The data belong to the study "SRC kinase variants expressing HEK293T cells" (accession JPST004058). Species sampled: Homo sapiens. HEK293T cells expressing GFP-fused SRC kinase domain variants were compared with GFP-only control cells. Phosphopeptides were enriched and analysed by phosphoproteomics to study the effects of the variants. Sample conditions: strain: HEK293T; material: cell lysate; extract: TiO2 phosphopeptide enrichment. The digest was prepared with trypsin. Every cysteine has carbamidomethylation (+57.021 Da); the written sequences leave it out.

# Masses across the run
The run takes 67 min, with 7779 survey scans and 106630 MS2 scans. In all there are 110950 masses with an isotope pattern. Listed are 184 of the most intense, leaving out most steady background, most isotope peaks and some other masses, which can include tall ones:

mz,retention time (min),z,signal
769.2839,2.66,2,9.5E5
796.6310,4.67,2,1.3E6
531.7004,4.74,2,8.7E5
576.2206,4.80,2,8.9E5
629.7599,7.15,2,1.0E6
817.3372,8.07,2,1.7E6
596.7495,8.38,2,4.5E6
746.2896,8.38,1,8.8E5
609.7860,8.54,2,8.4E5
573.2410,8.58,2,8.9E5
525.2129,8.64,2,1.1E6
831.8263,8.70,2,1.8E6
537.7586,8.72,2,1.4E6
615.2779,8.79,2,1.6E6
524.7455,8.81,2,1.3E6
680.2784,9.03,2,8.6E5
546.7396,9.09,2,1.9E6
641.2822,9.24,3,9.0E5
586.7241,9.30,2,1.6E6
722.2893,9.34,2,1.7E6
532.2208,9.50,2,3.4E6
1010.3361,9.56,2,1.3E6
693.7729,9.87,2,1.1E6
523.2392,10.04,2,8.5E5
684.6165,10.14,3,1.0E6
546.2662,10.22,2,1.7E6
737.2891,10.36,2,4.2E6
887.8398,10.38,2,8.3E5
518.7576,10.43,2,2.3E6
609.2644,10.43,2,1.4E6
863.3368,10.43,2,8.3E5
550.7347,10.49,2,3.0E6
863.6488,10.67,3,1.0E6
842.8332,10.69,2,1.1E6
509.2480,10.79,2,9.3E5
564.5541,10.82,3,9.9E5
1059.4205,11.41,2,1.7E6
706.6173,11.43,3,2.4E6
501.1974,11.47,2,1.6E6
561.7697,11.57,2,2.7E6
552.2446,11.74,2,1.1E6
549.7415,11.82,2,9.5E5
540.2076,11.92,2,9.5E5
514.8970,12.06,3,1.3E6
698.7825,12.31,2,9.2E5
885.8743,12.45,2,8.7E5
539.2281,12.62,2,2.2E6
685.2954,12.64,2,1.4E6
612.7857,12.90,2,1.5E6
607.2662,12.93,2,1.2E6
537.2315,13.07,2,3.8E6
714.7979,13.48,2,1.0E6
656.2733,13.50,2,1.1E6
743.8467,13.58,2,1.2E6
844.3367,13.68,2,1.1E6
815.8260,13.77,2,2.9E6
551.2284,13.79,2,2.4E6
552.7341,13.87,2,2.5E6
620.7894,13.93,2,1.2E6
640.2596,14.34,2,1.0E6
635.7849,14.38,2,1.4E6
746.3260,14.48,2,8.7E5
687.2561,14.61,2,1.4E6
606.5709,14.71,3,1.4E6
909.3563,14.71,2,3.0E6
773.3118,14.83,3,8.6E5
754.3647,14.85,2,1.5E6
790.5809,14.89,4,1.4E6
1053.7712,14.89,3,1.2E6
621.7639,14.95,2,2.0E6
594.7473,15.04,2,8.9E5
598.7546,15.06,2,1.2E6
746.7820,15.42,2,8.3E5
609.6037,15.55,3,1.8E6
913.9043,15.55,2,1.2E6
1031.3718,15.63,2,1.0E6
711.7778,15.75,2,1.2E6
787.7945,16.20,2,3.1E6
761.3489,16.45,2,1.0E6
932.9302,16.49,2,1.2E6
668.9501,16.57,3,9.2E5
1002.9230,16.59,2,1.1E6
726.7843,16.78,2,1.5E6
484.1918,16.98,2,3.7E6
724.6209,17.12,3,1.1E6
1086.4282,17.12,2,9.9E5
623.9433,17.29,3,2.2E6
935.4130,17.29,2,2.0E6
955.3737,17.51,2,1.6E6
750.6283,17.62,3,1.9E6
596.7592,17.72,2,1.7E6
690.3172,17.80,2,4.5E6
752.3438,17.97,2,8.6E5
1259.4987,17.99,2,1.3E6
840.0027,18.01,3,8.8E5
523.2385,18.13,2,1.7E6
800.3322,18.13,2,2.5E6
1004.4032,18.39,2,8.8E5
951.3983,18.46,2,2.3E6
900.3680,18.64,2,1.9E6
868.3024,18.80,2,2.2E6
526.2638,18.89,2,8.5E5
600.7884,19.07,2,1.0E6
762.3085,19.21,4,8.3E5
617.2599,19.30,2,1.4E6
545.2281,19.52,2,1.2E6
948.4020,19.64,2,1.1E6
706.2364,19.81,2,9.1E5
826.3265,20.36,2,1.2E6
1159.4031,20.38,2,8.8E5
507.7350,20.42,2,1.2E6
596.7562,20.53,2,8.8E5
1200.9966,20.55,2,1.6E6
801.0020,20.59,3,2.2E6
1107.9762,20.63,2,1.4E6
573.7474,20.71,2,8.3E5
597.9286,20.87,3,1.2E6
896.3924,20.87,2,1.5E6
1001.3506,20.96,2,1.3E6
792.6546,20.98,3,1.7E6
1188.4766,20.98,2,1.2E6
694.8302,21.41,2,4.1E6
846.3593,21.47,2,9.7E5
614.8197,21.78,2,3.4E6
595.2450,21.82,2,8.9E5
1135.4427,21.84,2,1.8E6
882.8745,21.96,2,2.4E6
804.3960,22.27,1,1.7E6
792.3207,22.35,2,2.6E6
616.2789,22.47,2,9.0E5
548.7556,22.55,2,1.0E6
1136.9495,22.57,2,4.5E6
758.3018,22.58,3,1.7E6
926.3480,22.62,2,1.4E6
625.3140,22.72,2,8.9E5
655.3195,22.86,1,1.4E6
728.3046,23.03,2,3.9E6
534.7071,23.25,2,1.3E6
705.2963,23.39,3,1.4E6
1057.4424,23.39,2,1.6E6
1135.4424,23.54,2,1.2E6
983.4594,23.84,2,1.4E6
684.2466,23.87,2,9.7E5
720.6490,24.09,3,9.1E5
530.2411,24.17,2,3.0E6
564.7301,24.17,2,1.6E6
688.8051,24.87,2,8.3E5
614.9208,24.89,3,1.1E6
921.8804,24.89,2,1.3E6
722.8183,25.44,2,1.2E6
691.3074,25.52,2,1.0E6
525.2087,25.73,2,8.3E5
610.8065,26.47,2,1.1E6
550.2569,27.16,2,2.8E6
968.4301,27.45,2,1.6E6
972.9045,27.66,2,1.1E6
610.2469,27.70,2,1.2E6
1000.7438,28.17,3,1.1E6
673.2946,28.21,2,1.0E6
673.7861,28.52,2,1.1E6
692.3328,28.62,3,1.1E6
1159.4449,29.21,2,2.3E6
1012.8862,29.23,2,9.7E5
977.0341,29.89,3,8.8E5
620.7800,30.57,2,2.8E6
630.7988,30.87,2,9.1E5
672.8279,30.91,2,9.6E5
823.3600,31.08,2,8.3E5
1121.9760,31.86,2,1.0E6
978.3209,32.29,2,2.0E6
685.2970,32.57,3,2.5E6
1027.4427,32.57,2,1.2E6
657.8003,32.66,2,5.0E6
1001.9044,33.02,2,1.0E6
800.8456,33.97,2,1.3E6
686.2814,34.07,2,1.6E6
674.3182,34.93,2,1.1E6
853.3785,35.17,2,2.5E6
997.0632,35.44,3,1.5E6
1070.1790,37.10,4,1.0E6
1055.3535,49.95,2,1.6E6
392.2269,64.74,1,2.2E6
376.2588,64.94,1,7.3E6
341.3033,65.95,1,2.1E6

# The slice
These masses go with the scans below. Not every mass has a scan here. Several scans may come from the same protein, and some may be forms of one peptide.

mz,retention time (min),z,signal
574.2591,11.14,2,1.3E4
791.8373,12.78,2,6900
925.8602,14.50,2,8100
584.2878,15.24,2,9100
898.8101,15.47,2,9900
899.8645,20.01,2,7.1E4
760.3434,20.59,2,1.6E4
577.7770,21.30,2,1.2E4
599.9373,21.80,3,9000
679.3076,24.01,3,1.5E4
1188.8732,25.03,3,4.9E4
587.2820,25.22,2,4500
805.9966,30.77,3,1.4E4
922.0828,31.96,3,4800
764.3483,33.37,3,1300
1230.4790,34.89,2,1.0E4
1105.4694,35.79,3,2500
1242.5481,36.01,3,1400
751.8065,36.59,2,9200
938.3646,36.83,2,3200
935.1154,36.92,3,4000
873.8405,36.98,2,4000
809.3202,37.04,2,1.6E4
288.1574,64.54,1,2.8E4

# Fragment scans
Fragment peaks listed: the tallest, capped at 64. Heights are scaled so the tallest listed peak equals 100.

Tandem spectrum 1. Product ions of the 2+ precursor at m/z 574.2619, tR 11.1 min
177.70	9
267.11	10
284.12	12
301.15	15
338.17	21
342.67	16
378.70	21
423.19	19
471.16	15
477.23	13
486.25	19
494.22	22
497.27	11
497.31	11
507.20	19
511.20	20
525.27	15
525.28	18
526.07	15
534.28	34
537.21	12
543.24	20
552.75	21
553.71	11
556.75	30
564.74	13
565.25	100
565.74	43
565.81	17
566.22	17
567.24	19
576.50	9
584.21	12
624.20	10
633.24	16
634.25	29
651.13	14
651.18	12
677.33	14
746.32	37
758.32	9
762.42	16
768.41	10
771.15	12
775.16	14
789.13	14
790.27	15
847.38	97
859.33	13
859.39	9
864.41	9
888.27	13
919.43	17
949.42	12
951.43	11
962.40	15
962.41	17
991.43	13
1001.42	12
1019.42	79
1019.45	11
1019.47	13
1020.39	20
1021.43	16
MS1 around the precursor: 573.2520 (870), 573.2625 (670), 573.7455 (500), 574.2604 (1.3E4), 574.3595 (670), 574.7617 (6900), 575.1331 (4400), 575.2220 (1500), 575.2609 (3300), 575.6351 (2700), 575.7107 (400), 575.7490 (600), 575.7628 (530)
Putative peptide: KGDTIY(ph)NTR
Confidence: 99%
Could also be: nothing close
From: Elongation factor G, mitochondrial (GFM1, Q96RP9)
Assigned peaks:
284.12,b3-NH3
301.15,b3
497.27,b5-H2O
525.27,prec-H3PO4++
565.25,prec-H2O++
565.74,prec-NH3++
633.24,y4
746.32,y5
758.32,b6
847.38,y6
962.40,y7
1001.42,y8-H2O
1019.42,y8

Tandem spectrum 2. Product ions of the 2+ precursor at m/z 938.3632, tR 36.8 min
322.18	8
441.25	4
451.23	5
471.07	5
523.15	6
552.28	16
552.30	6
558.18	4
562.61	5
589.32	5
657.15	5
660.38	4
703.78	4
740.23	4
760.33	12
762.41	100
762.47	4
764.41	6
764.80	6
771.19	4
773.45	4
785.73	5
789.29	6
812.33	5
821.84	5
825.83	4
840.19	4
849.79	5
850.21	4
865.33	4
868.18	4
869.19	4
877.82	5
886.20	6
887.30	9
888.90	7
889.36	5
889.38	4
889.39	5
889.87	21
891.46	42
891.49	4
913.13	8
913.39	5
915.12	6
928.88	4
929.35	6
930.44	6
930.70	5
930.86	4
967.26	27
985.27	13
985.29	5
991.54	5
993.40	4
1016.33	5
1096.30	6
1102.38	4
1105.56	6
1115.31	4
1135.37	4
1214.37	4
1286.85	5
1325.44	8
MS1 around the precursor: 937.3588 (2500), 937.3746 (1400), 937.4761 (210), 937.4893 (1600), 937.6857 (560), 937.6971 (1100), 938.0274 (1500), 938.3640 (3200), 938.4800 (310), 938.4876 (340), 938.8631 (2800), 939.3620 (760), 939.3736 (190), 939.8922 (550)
Putative peptide: EEDS(ph)DDDVEPITEFR
Confidence: 99%
Could also be: nothing close
From: Methylosome subunit pICln (CLNS1A, P54105)
Assigned peaks:
322.18,y2
451.23,y3
552.28,y4
558.18,b5-H3PO4
760.33,y13-H3PO4++
762.41,y6
865.33,y14-NH3++
868.18,b7-H2O
869.19,b7-H2O isotope
886.20,b7
887.30,b8-H3PO4
889.38,prec-H3PO4++
891.46,y7
929.35,prec-H2O++
967.26,b8-H2O
985.27,b8
1016.33,b9-H3PO4
1096.30,b9-H2O
1105.56,y9

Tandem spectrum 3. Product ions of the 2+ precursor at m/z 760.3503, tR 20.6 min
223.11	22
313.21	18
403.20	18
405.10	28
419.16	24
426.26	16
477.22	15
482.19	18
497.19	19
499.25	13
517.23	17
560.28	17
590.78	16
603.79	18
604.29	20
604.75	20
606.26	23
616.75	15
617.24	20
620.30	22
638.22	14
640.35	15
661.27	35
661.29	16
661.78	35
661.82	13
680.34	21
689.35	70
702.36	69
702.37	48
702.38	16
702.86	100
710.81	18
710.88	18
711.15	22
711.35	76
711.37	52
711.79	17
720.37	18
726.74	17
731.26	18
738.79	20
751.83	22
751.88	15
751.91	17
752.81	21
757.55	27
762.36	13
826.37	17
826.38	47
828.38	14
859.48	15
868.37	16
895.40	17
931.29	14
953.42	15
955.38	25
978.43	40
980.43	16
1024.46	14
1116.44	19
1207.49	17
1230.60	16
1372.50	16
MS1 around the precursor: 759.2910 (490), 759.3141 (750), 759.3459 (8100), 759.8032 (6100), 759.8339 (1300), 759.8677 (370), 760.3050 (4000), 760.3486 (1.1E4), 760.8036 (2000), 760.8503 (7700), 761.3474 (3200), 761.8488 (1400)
Putative peptide: VVNITS(ph)PGHDASSR
Confidence: 90%
Could also be: nothing close
From: ETS-related transcription factor Elf-2 (ELF2, Q15723)
Assigned peaks:
403.20,y4-NH3
497.19,y9++
517.23,y5-H2O
661.27,y12++
661.82,y13-H3PO4++
710.81,y13++
711.35,prec-H3PO4++
751.83,prec-NH3++
826.38,y8
895.40,y9-H3PO4
1207.49,y11

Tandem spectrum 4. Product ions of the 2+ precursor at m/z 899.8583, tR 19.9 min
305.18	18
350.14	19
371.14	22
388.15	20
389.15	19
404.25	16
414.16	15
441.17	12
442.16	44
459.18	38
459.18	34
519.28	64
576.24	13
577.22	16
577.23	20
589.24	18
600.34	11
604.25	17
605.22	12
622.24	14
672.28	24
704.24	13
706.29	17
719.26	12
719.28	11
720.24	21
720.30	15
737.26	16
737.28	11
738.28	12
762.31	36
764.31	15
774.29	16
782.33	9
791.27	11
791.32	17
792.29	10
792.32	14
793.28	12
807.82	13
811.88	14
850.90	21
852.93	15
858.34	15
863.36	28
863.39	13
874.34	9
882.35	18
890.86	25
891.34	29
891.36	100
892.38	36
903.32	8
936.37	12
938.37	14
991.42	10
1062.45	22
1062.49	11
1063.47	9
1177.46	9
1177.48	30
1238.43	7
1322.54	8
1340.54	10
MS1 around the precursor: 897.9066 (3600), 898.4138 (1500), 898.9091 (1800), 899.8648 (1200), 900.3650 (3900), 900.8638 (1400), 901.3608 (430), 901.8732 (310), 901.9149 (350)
Putative peptide: QGSDAYDAQTY(ph)DVASK
Confidence: 99%
Could also be: nothing close
From: Midasin (MDN1, Q9NU22)
Assigned peaks:
305.18,y3
350.14,internal DAY
388.15,b4
404.25,y4
441.17,b5-H2O
442.16,b5-NH3
459.18,b5
519.28,y5
589.24,y10++
604.25,b6-H2O
605.22,b6-NH3
622.24,b6
706.29,y12++
719.26,b7-H2O
720.24,b7-NH3
737.28,b7
762.31,y6
791.27,b8-NH3
863.36,y7
890.86,prec-H2O++
891.34,prec-NH3++
936.37,b9
991.42,y8
1062.45,y9
1177.48,y10
1322.54,y11-H2O
1340.54,y11

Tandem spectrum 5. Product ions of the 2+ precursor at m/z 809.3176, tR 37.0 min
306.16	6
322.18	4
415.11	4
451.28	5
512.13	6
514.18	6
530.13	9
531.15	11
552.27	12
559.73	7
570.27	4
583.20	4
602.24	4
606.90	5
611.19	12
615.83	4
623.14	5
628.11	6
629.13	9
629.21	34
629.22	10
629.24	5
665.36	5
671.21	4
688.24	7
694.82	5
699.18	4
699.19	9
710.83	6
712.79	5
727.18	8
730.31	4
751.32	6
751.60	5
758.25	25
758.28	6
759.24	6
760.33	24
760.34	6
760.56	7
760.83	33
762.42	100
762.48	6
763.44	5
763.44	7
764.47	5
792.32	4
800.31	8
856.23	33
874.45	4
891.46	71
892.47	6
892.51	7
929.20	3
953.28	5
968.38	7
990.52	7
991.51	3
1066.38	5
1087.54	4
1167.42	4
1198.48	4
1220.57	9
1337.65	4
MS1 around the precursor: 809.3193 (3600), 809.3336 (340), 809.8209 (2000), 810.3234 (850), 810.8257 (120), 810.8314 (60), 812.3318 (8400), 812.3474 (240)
Against scan 2, this peptide measures about 258.09 Da lighter. The peaks in common include that scan's y4, y6 and y7. Shifted by that mass: scan 2's b7 to 628.11 (b5 here), b8 to 727.18 (b6 here).
Putative peptide: DS(ph)DDDVEPITEFR
Confidence: 99%
Could also be: nothing close
From: Methylosome subunit pICln (CLNS1A, P54105)
Assigned peaks:
415.11,b4-H3PO4
530.13,b5-H3PO4
552.27,y4
628.11,b5
629.21,b6-H3PO4
665.36,y5
699.19,a6
727.18,b6
758.25,b7-H3PO4
760.33,prec-H3PO4++
760.83,prec-H3PO4++ isotope
762.42,y6
800.31,prec-H2O++
856.23,b7
874.45,y7-NH3
891.46,y7
953.28,b8
968.38,b9-H3PO4
990.52,y8
1066.38,b9
1087.54,y9-H2O
1167.42,b10
1198.48,b11-H3PO4
1220.57,y10

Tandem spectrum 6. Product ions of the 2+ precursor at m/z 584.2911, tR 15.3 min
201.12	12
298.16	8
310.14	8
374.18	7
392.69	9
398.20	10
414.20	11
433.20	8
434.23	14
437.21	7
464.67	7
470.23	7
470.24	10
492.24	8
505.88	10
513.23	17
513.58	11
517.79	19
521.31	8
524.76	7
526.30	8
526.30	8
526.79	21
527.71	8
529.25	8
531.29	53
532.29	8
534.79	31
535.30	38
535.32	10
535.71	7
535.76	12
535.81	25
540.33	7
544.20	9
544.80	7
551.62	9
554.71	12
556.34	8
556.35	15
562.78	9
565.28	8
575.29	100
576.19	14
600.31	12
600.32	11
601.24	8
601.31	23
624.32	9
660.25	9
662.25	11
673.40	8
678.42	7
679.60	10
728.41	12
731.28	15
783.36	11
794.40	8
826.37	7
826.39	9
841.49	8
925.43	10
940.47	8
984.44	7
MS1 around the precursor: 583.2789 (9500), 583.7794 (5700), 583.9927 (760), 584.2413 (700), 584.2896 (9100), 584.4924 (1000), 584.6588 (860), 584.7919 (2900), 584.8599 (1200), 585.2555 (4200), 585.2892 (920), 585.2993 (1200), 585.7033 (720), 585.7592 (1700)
Putative peptide: EVIKS(ph)PTASR
Confidence: 99%
Could also be: nothing close
From: SAM and SH3 domain-containing protein 1 (SASH1, O94885)
Assigned peaks:
201.12,a2
434.23,y4
470.23,y8++
531.29,y5
535.30,prec-H3PO4++
575.29,prec-H2O++
600.31,y6-H3PO4
728.41,y7-H3PO4
826.39,y7
841.49,y8-H3PO4

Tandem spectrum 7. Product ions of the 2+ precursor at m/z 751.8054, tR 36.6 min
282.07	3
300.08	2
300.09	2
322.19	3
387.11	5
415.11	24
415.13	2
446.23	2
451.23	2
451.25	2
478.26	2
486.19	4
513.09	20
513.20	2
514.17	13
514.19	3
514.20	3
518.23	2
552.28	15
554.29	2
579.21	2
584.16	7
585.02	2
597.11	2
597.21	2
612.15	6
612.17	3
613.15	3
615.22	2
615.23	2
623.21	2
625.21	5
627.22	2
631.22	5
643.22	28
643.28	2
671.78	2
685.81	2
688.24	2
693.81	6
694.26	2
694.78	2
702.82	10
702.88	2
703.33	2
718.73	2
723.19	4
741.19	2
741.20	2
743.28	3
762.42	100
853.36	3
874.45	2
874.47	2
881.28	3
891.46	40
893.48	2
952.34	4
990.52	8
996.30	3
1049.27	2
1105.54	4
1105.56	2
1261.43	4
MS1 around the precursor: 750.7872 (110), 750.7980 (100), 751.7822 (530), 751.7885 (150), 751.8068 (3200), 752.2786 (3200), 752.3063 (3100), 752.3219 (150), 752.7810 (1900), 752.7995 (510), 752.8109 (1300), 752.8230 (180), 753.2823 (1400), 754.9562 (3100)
Compared with scan 5, the neutral mass is about 115.02 Da lighter. Shared peaks include scan 5's y4, y6, y7 and y8. Shifted by that mass: that scan's b5 to 513.09 (b4 here), b6 to 612.15 (b5 here), b7 to 741.20 (b6 here), y10 to 1105.56 (y9 here).
Putative peptide: S(ph)DDDVEPITEFR
Confidence: 99%
Could also be: nothing close
From: Methylosome subunit pICln (CLNS1A, P54105)
Assigned peaks:
300.09,b3-H3PO4
322.19,y2
415.11,b4-H3PO4
446.23,y7++
451.23,y3
513.09,b4
514.17,b5-H3PO4
552.28,y4
584.16,a5
612.15,b5
643.22,b6-H3PO4
702.82,prec-H3PO4++
723.19,b6-H2O
741.20,b6
762.42,y6
853.36,b8-H3PO4
891.46,y7
990.52,y8
1105.56,y9

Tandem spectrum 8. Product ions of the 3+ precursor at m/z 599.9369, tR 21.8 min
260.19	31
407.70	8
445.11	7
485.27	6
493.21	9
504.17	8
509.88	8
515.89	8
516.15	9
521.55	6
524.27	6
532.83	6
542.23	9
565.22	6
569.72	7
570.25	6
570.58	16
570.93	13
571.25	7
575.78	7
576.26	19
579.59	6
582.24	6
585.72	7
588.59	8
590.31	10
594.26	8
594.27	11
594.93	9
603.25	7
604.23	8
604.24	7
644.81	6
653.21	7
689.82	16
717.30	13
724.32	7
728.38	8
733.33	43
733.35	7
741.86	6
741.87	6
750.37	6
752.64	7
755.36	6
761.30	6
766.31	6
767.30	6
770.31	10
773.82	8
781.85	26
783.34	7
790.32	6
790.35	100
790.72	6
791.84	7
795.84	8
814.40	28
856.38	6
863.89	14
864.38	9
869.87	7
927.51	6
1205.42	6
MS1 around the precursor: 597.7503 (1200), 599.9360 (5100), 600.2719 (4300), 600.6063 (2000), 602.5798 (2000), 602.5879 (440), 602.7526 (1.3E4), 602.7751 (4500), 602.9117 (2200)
Putative peptide: AFNSY(ph)AHLSHSQDIK
Confidence: 99%
Could also be: nothing close
From: Transcription factor 20 (TCF20, Q9UGU0)
Assigned peaks:
260.19,y2
407.70,y7++
485.27,y4-H2O
516.15,internal NSY(ph)A
524.27,y9-NH3++
565.22,internal Y(ph)AHL
576.26,y14+++
590.31,y5
594.26,prec-NH3+++
689.82,y11++
724.32,y12-H2O++
733.33,y12++
761.30,b13-NH3++
781.85,y13-NH3++
790.35,y13++
814.40,y7
863.89,y14++

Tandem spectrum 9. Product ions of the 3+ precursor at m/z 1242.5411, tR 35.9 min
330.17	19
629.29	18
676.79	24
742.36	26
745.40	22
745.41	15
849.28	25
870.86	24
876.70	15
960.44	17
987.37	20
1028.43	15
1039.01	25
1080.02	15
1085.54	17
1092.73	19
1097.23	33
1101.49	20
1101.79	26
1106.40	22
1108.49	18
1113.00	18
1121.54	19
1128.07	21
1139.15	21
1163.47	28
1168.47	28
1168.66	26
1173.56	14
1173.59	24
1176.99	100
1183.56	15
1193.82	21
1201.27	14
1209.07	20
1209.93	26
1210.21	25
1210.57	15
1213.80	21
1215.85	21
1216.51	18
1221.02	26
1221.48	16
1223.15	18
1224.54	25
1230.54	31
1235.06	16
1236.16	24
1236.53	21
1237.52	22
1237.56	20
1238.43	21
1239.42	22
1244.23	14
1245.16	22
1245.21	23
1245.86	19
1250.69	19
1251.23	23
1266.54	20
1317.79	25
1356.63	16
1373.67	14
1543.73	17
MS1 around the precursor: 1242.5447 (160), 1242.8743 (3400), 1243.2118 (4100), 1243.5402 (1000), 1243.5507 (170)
Putative peptide: IEEQELSENTSLPAEEANGSLS(ph)EEEAN(deam)GPELGSGK
Confidence: 15%
Could also be: IEEQELSENTSLPAEEAN(deam)GSLS(ph)EEEANGPELGSGK, probability 10%; something else, probability 75%
From: Telomerase Cajal body protein 1 (WRAP53, Q9BUR4), if the peptide is right
Assigned peaks (top candidate):
629.29,b5
742.36,b6
1028.43,y20++
1168.47,y23-NH3++
1173.56,b10
1176.99,y23++
1224.54,y24-H2O++
1236.53,prec-H2O+++
1356.63,b12-NH3
1373.67,b12

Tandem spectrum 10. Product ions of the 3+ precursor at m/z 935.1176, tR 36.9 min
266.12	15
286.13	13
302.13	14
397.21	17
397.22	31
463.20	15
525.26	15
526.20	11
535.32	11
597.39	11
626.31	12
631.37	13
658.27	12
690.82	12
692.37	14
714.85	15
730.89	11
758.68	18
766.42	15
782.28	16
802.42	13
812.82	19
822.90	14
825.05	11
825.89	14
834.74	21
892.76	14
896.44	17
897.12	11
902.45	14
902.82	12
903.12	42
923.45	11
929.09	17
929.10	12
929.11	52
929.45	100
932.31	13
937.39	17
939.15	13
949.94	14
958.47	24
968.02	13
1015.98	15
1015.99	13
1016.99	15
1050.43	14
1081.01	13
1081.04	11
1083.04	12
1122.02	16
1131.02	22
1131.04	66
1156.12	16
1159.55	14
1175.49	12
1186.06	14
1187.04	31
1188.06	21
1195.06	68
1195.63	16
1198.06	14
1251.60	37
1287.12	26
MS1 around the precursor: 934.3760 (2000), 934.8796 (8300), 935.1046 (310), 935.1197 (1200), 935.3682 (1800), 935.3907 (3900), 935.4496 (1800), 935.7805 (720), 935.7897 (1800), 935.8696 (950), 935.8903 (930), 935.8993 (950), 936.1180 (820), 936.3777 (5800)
Putative peptide: ETAIQTEDSAISES(ph)PEEPLPNLKPK
Confidence: 85%
Could also be: something else, probability 15%
From: Cordon-bleu protein-like 1 (COBLL1, Q53SF7)
Assigned peaks:
302.13,b3
397.21,b4-H2O
525.26,b5-H2O
626.31,b6-H2O
631.37,y11++
714.85,y12++
822.90,y14++
834.74,y22+++
902.45,prec-H3PO4+++
929.11,prec-H2O+++
929.45,prec-NH3+++
958.47,y17++
1015.99,y18++
1122.02,y20-H2O++
1131.04,y20++
1159.55,b11
1186.06,y21-H2O++
1195.06,y21++
1251.60,y22++
1287.12,y23++

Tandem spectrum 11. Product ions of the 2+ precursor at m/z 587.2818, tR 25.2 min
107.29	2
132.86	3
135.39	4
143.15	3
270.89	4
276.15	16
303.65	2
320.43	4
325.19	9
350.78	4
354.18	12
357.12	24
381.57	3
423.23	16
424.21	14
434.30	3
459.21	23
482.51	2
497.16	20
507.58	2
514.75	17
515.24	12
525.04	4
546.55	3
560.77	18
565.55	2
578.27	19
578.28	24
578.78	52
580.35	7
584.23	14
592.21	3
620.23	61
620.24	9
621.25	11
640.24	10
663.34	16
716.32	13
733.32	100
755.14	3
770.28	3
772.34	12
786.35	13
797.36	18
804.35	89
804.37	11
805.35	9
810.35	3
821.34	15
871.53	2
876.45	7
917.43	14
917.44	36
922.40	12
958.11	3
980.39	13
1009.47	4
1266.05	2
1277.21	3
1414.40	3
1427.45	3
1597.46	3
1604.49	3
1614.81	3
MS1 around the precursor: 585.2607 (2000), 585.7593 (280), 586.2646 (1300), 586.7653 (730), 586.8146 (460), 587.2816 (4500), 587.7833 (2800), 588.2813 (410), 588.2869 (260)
Putative peptide: QQLALY(ph)TEK
Confidence: 98%
Could also be: nothing close
From: Alpha-taxilin (TXLNA, P40222)
Assigned peaks:
276.15,y2
423.23,b4-H2O
424.21,b4-NH3
459.21,y7++
578.27,prec-H2O++
578.78,prec-NH3++
620.23,y4
733.32,y5
786.35,y6-H2O
797.36,b6
804.35,y6
917.44,y7

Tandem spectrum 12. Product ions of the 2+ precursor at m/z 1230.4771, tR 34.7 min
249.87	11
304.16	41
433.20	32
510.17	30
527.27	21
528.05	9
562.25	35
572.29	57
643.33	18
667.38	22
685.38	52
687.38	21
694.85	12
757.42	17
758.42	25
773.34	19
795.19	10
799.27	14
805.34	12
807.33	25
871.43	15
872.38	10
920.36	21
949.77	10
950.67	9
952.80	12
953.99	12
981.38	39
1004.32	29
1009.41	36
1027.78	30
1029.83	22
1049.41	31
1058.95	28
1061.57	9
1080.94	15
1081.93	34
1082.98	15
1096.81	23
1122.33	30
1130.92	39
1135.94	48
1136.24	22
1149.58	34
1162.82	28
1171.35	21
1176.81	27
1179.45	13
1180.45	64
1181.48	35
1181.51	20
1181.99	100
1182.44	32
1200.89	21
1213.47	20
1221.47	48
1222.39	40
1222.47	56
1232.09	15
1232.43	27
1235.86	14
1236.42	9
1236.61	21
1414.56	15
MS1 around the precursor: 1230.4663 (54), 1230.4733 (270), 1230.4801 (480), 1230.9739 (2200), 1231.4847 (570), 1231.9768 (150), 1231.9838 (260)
Putative peptide: SIEEILADS(ph)EDEEDNEEEER
Confidence: 80%
Could also be: something else, probability 20%
From: RRP12-like protein (RRP12, Q5JTH9), if the peptide is right
Assigned peaks:
304.16,y2
433.20,y3
562.25,y4
572.29,b5
685.38,b6
805.34,y6
871.43,b8
920.36,y7
1049.41,y8
1181.48,prec-H3PO4++
1221.47,prec-H2O++

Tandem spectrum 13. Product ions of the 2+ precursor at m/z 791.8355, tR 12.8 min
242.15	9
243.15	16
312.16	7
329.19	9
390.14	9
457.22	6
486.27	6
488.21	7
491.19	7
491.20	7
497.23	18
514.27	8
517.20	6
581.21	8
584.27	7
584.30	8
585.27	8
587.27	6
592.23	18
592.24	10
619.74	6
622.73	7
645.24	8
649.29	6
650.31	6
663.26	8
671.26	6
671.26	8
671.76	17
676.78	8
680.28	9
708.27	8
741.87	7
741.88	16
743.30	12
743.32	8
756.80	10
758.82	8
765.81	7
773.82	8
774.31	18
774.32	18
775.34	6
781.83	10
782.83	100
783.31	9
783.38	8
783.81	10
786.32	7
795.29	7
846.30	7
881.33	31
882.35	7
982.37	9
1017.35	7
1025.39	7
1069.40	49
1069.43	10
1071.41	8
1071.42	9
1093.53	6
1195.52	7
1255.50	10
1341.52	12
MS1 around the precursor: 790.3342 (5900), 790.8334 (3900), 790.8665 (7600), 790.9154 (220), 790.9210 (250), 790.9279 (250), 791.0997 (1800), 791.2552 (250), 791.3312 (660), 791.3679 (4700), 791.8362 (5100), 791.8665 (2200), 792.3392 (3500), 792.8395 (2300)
Putative peptide: QLSGQSTSSDTTY(ph)K
Confidence: 99%
Could also be: nothing close
From: Transcription factor 20 (TCF20, Q9UGU0)
Assigned peaks:
242.15,b2
312.16,b3-NH3
329.19,b3
390.14,y2
491.19,y3
497.23,b5-NH3
514.27,b5
584.27,b6-NH3
592.24,y4
671.26,y12++
782.83,prec-H2O++
783.31,prec-NH3++
783.81,prec-NH3++ isotope
881.33,y7
982.37,y8
1069.40,y9
1341.52,y12

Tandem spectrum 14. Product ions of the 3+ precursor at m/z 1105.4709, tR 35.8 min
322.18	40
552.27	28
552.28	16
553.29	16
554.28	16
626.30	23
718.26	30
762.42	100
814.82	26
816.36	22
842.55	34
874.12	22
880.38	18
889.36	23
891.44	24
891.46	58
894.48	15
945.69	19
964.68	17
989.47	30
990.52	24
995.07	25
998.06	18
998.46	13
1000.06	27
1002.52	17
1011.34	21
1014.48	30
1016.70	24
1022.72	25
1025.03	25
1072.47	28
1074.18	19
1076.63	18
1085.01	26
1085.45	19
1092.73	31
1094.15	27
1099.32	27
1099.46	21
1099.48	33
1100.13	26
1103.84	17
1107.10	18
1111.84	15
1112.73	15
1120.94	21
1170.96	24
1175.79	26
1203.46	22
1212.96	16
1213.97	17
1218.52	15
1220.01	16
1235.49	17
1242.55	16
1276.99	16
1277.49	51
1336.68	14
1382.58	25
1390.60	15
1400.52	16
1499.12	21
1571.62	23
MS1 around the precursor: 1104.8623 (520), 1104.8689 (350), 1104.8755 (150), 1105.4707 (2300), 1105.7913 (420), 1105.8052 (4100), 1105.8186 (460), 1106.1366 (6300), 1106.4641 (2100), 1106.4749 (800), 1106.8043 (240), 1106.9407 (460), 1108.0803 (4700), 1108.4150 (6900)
Against scan 2, this peptide measures about 1438.68 Da heavier. The peaks in common include that scan's y2, y4, y6 and y7.
Putative peptide: FEEESKEPVADEEEEDSDDDVEPITEFR
Confidence: 90%
Could also be: nothing close
From: Methylosome subunit pICln (CLNS1A, P54105)
Assigned peaks:
322.18,y2
552.28,y4
553.29,y9++
762.42,y6
889.36,b15++
891.46,y7
990.52,y8
1099.46,prec-H2O+++
1203.46,b21-H2O++
1218.52,y21++
1276.99,b22++
1390.60,b12

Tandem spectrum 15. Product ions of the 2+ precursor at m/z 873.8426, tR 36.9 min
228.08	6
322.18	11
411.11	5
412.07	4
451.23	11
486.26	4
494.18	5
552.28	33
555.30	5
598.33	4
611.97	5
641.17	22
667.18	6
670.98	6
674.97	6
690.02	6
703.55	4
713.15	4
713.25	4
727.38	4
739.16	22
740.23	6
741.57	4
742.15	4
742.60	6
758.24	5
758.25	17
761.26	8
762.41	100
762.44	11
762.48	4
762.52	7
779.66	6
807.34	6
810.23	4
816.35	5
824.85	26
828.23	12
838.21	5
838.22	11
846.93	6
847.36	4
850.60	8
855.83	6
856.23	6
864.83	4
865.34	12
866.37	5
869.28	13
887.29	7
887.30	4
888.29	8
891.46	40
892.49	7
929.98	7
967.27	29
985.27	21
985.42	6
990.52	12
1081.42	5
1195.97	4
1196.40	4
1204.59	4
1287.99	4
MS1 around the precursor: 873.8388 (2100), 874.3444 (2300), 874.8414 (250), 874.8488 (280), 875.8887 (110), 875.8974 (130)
Relative to scan 2, this peptide measures about 129.04 Da lighter. Recurring here: scan 2's y2, y3, y4, y6 and y7. Moved by the same mass: scan 2's b8 to 856.23 (b7 here).
Putative peptide: EDS(ph)DDDVEPITEFR
Confidence: 99%
Could also be: nothing close
From: Methylosome subunit pICln (CLNS1A, P54105)
Assigned peaks:
322.18,y2
412.07,b3
451.23,y3
552.28,y4
739.16,b6-H2O
758.25,b7-H3PO4
762.41,y6
824.85,prec-H3PO4++
828.23,a7
838.22,b7-H2O
856.23,b7
864.83,prec-H2O++
865.34,prec-NH3++
887.29,b8-H3PO4
891.46,y7
967.27,b8-H2O
985.27,b8
990.52,y8

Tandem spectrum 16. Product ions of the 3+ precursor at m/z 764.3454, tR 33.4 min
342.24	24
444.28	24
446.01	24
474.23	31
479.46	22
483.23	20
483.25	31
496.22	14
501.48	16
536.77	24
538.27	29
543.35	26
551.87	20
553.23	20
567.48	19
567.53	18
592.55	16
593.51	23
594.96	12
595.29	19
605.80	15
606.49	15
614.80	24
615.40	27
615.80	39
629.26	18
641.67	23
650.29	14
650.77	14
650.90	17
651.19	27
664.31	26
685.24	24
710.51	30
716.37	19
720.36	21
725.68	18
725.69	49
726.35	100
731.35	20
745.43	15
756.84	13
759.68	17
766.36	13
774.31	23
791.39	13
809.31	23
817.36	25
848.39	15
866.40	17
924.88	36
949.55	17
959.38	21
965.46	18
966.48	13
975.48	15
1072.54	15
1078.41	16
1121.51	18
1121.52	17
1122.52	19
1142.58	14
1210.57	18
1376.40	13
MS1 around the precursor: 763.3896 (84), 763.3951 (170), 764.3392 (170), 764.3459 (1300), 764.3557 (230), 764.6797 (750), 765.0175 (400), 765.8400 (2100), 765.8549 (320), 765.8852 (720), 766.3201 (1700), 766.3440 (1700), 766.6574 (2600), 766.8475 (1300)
Putative peptide: TEHQVPSSVSS(ph)PDDAMVSPLK
Confidence: 65%
Could also be: TEHQVPSSVS(ph)SPDDAMVSPLK, probability 30%
From: Cordon-bleu protein-like 1 (COBLL1, Q53SF7)
Assigned peaks (top candidate):
444.28,y4
474.23,b9-H2O++
483.23,b9++
496.22,b4
536.77,y10++
543.35,y5
595.29,b5
614.80,y12-H3PO4++
629.26,internal PDDAMV
745.43,y7
756.84,y14++
809.31,b15++
848.39,b8-H2O
866.40,b8
959.38,b18-NH3++
965.46,b9
975.48,y9
1072.54,y10
1121.52,b11-H3PO4
1122.52,b11-H3PO4 isotope

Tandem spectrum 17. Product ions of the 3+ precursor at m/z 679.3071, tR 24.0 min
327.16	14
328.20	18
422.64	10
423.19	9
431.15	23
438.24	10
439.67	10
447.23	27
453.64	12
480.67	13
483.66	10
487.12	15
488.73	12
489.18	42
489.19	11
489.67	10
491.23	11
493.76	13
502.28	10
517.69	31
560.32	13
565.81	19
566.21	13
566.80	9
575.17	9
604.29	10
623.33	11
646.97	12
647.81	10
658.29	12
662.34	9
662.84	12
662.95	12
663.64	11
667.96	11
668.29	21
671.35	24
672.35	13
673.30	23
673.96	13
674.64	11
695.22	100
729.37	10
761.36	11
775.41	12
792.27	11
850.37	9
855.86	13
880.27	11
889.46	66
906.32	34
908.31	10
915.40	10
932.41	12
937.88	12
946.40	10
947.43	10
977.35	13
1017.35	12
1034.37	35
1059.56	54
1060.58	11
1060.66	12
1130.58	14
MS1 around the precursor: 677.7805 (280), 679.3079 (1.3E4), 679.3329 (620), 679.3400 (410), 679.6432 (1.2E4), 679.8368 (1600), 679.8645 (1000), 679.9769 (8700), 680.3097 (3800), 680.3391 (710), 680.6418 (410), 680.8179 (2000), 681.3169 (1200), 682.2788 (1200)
Putative peptide: AHAY(ph)GDPNAGLNSQLHYK
Confidence: 99%
Could also be: nothing close
From: Transcription factor 20 (TCF20, Q9UGU0)
Assigned peaks:
447.23,y3
480.67,b9-NH3++
487.12,internal AY(ph)GD
489.18,b9++
517.69,b10++
560.32,y4
565.81,y10++
662.34,y12-H2O++
662.84,y12-NH3++
671.35,y12++
673.30,prec-H2O+++
695.22,b6
775.41,y6
792.27,b7
889.46,y7
906.32,b8
977.35,b9
1017.35,b10-NH3
1034.37,b10
1059.56,y9
1130.58,y10

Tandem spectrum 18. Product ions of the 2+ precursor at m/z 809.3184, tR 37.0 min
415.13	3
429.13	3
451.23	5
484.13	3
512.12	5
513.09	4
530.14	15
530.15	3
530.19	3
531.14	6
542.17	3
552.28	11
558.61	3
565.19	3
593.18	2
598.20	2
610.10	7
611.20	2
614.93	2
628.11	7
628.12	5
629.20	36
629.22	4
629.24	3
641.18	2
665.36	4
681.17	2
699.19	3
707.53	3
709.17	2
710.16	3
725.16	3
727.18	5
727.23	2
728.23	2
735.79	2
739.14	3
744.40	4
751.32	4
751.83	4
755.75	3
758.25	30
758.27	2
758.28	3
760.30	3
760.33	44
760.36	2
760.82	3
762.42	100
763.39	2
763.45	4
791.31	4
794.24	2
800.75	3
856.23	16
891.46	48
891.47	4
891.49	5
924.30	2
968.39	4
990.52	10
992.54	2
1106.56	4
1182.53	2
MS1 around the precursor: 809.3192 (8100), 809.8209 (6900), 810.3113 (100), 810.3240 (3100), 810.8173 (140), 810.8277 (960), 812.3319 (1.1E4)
The same precursor as scan 5 and at about the same time. Recurring here: that scan's b5, b6, b7, y4, y5, y6, y7 and y8.
Putative peptide: DS(ph)DDDVEPITEFR
Confidence: 99%
Could also be: nothing close
From: Methylosome subunit pICln (CLNS1A, P54105)
Assigned peaks:
451.23,y3
513.09,b4
530.14,b5-H3PO4
552.28,y4
610.10,b5-H2O
628.11,b5
629.20,b6-H3PO4
665.36,y5
699.19,a6
709.17,b6-H2O
727.18,b6
744.40,y6-H2O
758.25,b7-H3PO4
760.33,prec-H3PO4++
762.42,y6
856.23,b7
891.46,y7
968.39,b9-H3PO4
990.52,y8

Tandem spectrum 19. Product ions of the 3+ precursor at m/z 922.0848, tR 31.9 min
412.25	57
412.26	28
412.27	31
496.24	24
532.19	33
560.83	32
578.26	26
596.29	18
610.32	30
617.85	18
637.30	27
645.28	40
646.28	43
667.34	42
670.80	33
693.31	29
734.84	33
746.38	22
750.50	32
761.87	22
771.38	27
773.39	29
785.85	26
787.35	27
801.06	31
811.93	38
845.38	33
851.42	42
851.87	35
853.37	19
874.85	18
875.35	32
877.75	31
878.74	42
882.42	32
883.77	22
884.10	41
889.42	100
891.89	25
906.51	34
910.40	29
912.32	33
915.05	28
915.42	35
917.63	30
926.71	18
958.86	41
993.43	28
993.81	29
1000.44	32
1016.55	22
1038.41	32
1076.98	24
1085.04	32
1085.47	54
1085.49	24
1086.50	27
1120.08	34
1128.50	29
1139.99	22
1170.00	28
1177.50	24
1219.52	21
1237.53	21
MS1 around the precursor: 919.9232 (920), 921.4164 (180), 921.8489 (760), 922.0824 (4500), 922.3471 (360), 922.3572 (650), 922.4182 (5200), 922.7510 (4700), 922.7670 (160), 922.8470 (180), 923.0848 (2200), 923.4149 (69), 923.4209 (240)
Putative peptide: TEHQVPSSVSS(ph)PDDAMVS(ph)PLKPAPK
Confidence: 35%
Could also be: TEHQVPSS(ph)VSSPDDAMVS(ph)PLKPAPK, probability 25%; TEHQVPSSVS(ph)SPDDAMVS(ph)PLKPAPK, probability 20%; TEHQVPS(ph)SVSSPDDAMVS(ph)PLKPAPK, probability 5%
From: Cordon-bleu protein-like 1 (COBLL1, Q53SF7)
Assigned peaks (top candidate):
412.25,y4
560.83,y11-H3PO4++
578.26,b5-NH3
667.34,y12++
750.50,y7
773.39,y14++
845.38,y23+++
874.85,b16++
875.35,b16++ isotope
889.42,prec-H3PO4+++
891.89,y16-NH3++
993.43,y18++
1016.55,y9
1076.98,y20-NH3++
1085.47,y20++
1219.52,b11

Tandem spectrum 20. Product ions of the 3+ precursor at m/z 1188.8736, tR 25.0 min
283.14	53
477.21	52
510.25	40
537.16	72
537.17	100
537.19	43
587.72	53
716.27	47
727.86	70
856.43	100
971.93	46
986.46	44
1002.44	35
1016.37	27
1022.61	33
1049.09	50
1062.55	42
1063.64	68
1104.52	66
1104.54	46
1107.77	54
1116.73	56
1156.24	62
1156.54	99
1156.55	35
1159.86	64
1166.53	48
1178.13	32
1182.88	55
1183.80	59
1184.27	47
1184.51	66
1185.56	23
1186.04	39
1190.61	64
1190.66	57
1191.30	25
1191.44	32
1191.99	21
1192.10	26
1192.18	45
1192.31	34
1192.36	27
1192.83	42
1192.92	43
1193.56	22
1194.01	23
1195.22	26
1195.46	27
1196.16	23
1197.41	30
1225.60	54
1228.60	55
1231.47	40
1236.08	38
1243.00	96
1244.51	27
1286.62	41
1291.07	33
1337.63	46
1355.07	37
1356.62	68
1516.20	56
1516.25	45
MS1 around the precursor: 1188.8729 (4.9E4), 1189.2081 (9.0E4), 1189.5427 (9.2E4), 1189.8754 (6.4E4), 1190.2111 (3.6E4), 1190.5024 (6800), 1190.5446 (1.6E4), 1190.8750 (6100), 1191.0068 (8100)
Putative peptide: S(ph)SPGQPEAGPEGAQERPSQAAPAVEAEGPGSSQAPR
Confidence: 30%
Could also be: SS(ph)PGQPEAGPEGAQERPSQAAPAVEAEGPGSSQAPR, probability 25%; something else, probability 45%
From: Alpha-taxilin (TXLNA, P40222), if the peptide is right
Assigned peaks (top candidate):
537.17,b5
856.43,y9
1182.88,prec-H2O+++
1185.56,y12
1337.63,y27++
1355.07,b27++

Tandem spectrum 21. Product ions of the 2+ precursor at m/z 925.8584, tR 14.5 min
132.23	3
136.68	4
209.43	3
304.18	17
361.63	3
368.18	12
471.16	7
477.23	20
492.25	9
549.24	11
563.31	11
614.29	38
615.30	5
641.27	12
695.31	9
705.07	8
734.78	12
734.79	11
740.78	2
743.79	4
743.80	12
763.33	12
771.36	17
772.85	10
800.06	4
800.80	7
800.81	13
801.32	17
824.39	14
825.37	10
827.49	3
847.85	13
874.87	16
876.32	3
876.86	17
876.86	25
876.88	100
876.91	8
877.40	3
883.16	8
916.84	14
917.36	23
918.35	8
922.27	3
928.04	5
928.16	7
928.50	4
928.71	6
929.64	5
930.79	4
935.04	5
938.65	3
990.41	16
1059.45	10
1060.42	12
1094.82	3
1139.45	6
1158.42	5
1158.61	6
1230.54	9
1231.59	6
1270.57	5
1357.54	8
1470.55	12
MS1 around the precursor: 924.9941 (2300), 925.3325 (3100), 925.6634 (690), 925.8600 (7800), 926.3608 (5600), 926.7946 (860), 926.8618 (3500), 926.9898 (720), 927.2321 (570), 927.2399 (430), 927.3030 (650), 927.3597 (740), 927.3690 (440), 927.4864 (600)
Putative peptide: SYDQSLS(ph)DSSSHSQDK
Confidence: 45%
Could also be: SYDQS(ph)LSDSSSHSQDK, probability 35%; something else, probability 20%
From: Protein AF-10 (MLLT10, P55197)
Assigned peaks (top candidate):
477.23,y4
614.29,y5
734.78,y13-NH3++
763.33,b7-H3PO4
800.81,y14++
801.32,y14++ isotope
876.86,prec-H3PO4++
916.84,prec-H2O++
917.36,prec-NH3++
990.41,y9
1059.45,y10-H3PO4
1139.45,b11-H3PO4
1357.54,y12

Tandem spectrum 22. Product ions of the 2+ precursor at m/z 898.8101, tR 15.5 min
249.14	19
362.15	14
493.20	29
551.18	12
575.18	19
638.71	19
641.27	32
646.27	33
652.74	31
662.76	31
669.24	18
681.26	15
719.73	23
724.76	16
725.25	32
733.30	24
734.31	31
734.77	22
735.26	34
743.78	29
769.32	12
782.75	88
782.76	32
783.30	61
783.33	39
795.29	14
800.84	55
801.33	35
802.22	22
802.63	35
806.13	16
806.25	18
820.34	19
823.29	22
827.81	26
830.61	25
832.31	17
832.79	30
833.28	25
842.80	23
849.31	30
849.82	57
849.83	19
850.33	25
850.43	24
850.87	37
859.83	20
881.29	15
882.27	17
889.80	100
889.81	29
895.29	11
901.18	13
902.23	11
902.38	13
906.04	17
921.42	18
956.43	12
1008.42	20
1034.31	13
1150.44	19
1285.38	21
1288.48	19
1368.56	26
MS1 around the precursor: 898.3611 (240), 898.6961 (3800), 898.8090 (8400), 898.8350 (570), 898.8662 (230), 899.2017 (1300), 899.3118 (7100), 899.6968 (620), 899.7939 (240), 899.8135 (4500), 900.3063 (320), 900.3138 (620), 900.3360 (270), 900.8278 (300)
Putative peptide: DSSQHT(ph)KS(ph)SGEMEVD
Confidence: 30%
Could also be: DSS(ph)QHT(ph)KSSGEMEVD, probability 20%; DSSQHT(ph)KSS(ph)GEMEVD, probability 15%; DSSQHTKS(ph)S(ph)GEMEVD, probability 10%; something else, probability 25%
From: Heat shock 70 kDa protein 4L (HSPA4L, O95757), if the peptide is right
Assigned peaks (top candidate):
362.15,y3
493.20,y4
551.18,b9-NH3++
669.24,b12-H3PO4++
782.75,b13++
783.30,b14-H3PO4++
823.29,b14-H2O++
832.79,y14-NH3++
849.82,prec-H3PO4++
889.80,prec-H2O++

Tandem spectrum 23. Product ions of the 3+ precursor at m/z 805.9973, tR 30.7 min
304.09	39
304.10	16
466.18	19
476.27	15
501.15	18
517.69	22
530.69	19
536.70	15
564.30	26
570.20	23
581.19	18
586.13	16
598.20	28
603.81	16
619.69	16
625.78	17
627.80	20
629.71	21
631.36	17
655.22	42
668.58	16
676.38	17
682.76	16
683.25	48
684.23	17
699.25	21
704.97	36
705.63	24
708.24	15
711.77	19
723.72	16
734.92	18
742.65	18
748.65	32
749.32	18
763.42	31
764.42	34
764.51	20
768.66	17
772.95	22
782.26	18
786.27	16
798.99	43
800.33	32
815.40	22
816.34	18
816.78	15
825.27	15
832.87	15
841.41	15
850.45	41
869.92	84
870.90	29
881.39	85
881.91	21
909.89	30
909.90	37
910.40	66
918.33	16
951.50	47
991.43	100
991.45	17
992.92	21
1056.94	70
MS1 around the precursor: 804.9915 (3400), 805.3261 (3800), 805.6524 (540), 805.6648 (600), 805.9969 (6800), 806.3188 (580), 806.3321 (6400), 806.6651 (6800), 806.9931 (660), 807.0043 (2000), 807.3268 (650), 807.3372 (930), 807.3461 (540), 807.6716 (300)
Putative peptide: DGMMYGPPVGTY(ph)HDPSAQEAGR
Confidence: 90%
Could also be: nothing close
From: Transcription factor 20 (TCF20, Q9UGU0)
Assigned peaks:
304.10,b3
598.20,b5
655.22,b6
704.97,y19+++
748.65,y20+++
800.33,prec-NH3+++
815.40,y8
832.87,y15++
881.39,y16++
909.89,y17++
991.43,y18++
1056.94,y19++

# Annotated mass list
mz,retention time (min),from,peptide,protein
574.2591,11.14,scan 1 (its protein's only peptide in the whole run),KGDTIY(ph)NTR,GFM1 (rests on one peptide)
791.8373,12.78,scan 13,QLSGQSTSSDTTY(ph)K,TCF20
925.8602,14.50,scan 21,SYDQSLS(ph)DSSSHSQDK (site uncertain),MLLT10
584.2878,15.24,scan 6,EVIKS(ph)PTASR,SASH1
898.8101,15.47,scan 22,DSSQHT(ph)KS(ph)SGEMEVD (only a guess),"HSPA4L, if the peptide is right"
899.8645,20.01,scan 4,QGSDAYDAQTY(ph)DVASK,MDN1
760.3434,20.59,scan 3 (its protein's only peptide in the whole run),VVNITS(ph)PGHDASSR,ELF2 (rests on one peptide)
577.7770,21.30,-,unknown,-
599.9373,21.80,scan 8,AFNSY(ph)AHLSHSQDIK,TCF20
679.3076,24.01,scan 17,AHAY(ph)GDPNAGLNSQLHYK,TCF20
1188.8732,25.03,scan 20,S(ph)SPGQPEAGPEGAQERPSQAAPAVEAEGPGSSQAPR (only a guess),"TXLNA, if the peptide is right"
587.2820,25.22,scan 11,QQLALY(ph)TEK,TXLNA
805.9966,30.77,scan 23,DGMMYGPPVGTY(ph)HDPSAQEAGR,TCF20
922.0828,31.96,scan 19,TEHQVPSSVSS(ph)PDDAMVS(ph)PLKPAPK (site uncertain),COBLL1
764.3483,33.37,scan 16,TEHQVPSSVSS(ph)PDDAMVSPLK (site uncertain),COBLL1
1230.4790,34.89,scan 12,SIEEILADS(ph)EDEEDNEEEER (uncertain),"RRP12, if the peptide is right"
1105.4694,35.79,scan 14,FEEESKEPVADEEEEDSDDDVEPITEFR,CLNS1A
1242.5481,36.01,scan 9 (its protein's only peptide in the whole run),IEEQELSENTSLPAEEANGSLS(ph)EEEAN(deam)GPELGSGK (only a guess),"WRAP53, if the peptide is right (rests on one peptide)"
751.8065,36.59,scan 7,S(ph)DDDVEPITEFR,CLNS1A
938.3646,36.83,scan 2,EEDS(ph)DDDVEPITEFR,CLNS1A
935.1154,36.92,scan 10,ETAIQTEDSAISES(ph)PEEPLPNLKPK,COBLL1
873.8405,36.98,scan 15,EDS(ph)DDDVEPITEFR,CLNS1A
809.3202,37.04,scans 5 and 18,DS(ph)DDDVEPITEFR,CLNS1A
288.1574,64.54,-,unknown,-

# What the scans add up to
- Scans 2, 5, 7, 14, 15 and 18: 5 peptides of Methylosome subunit pICln (CLNS1A, P54105). These scans cover residues 86-113 of its 237 residues.
- Scans 8, 13, 17 and 23: 4 peptides of Transcription factor 20 (TCF20, Q9UGU0). These scans cover residues 536-549, 1069-1086, 1141-1162 and 1295-1309 of its 1960 residues.
- Scans 10, 16 and 19: 3 peptides of Cordon-bleu protein-like 1 (COBLL1, Q53SF7). These scans cover residues 775-799 and 804-828 of its 1128 residues.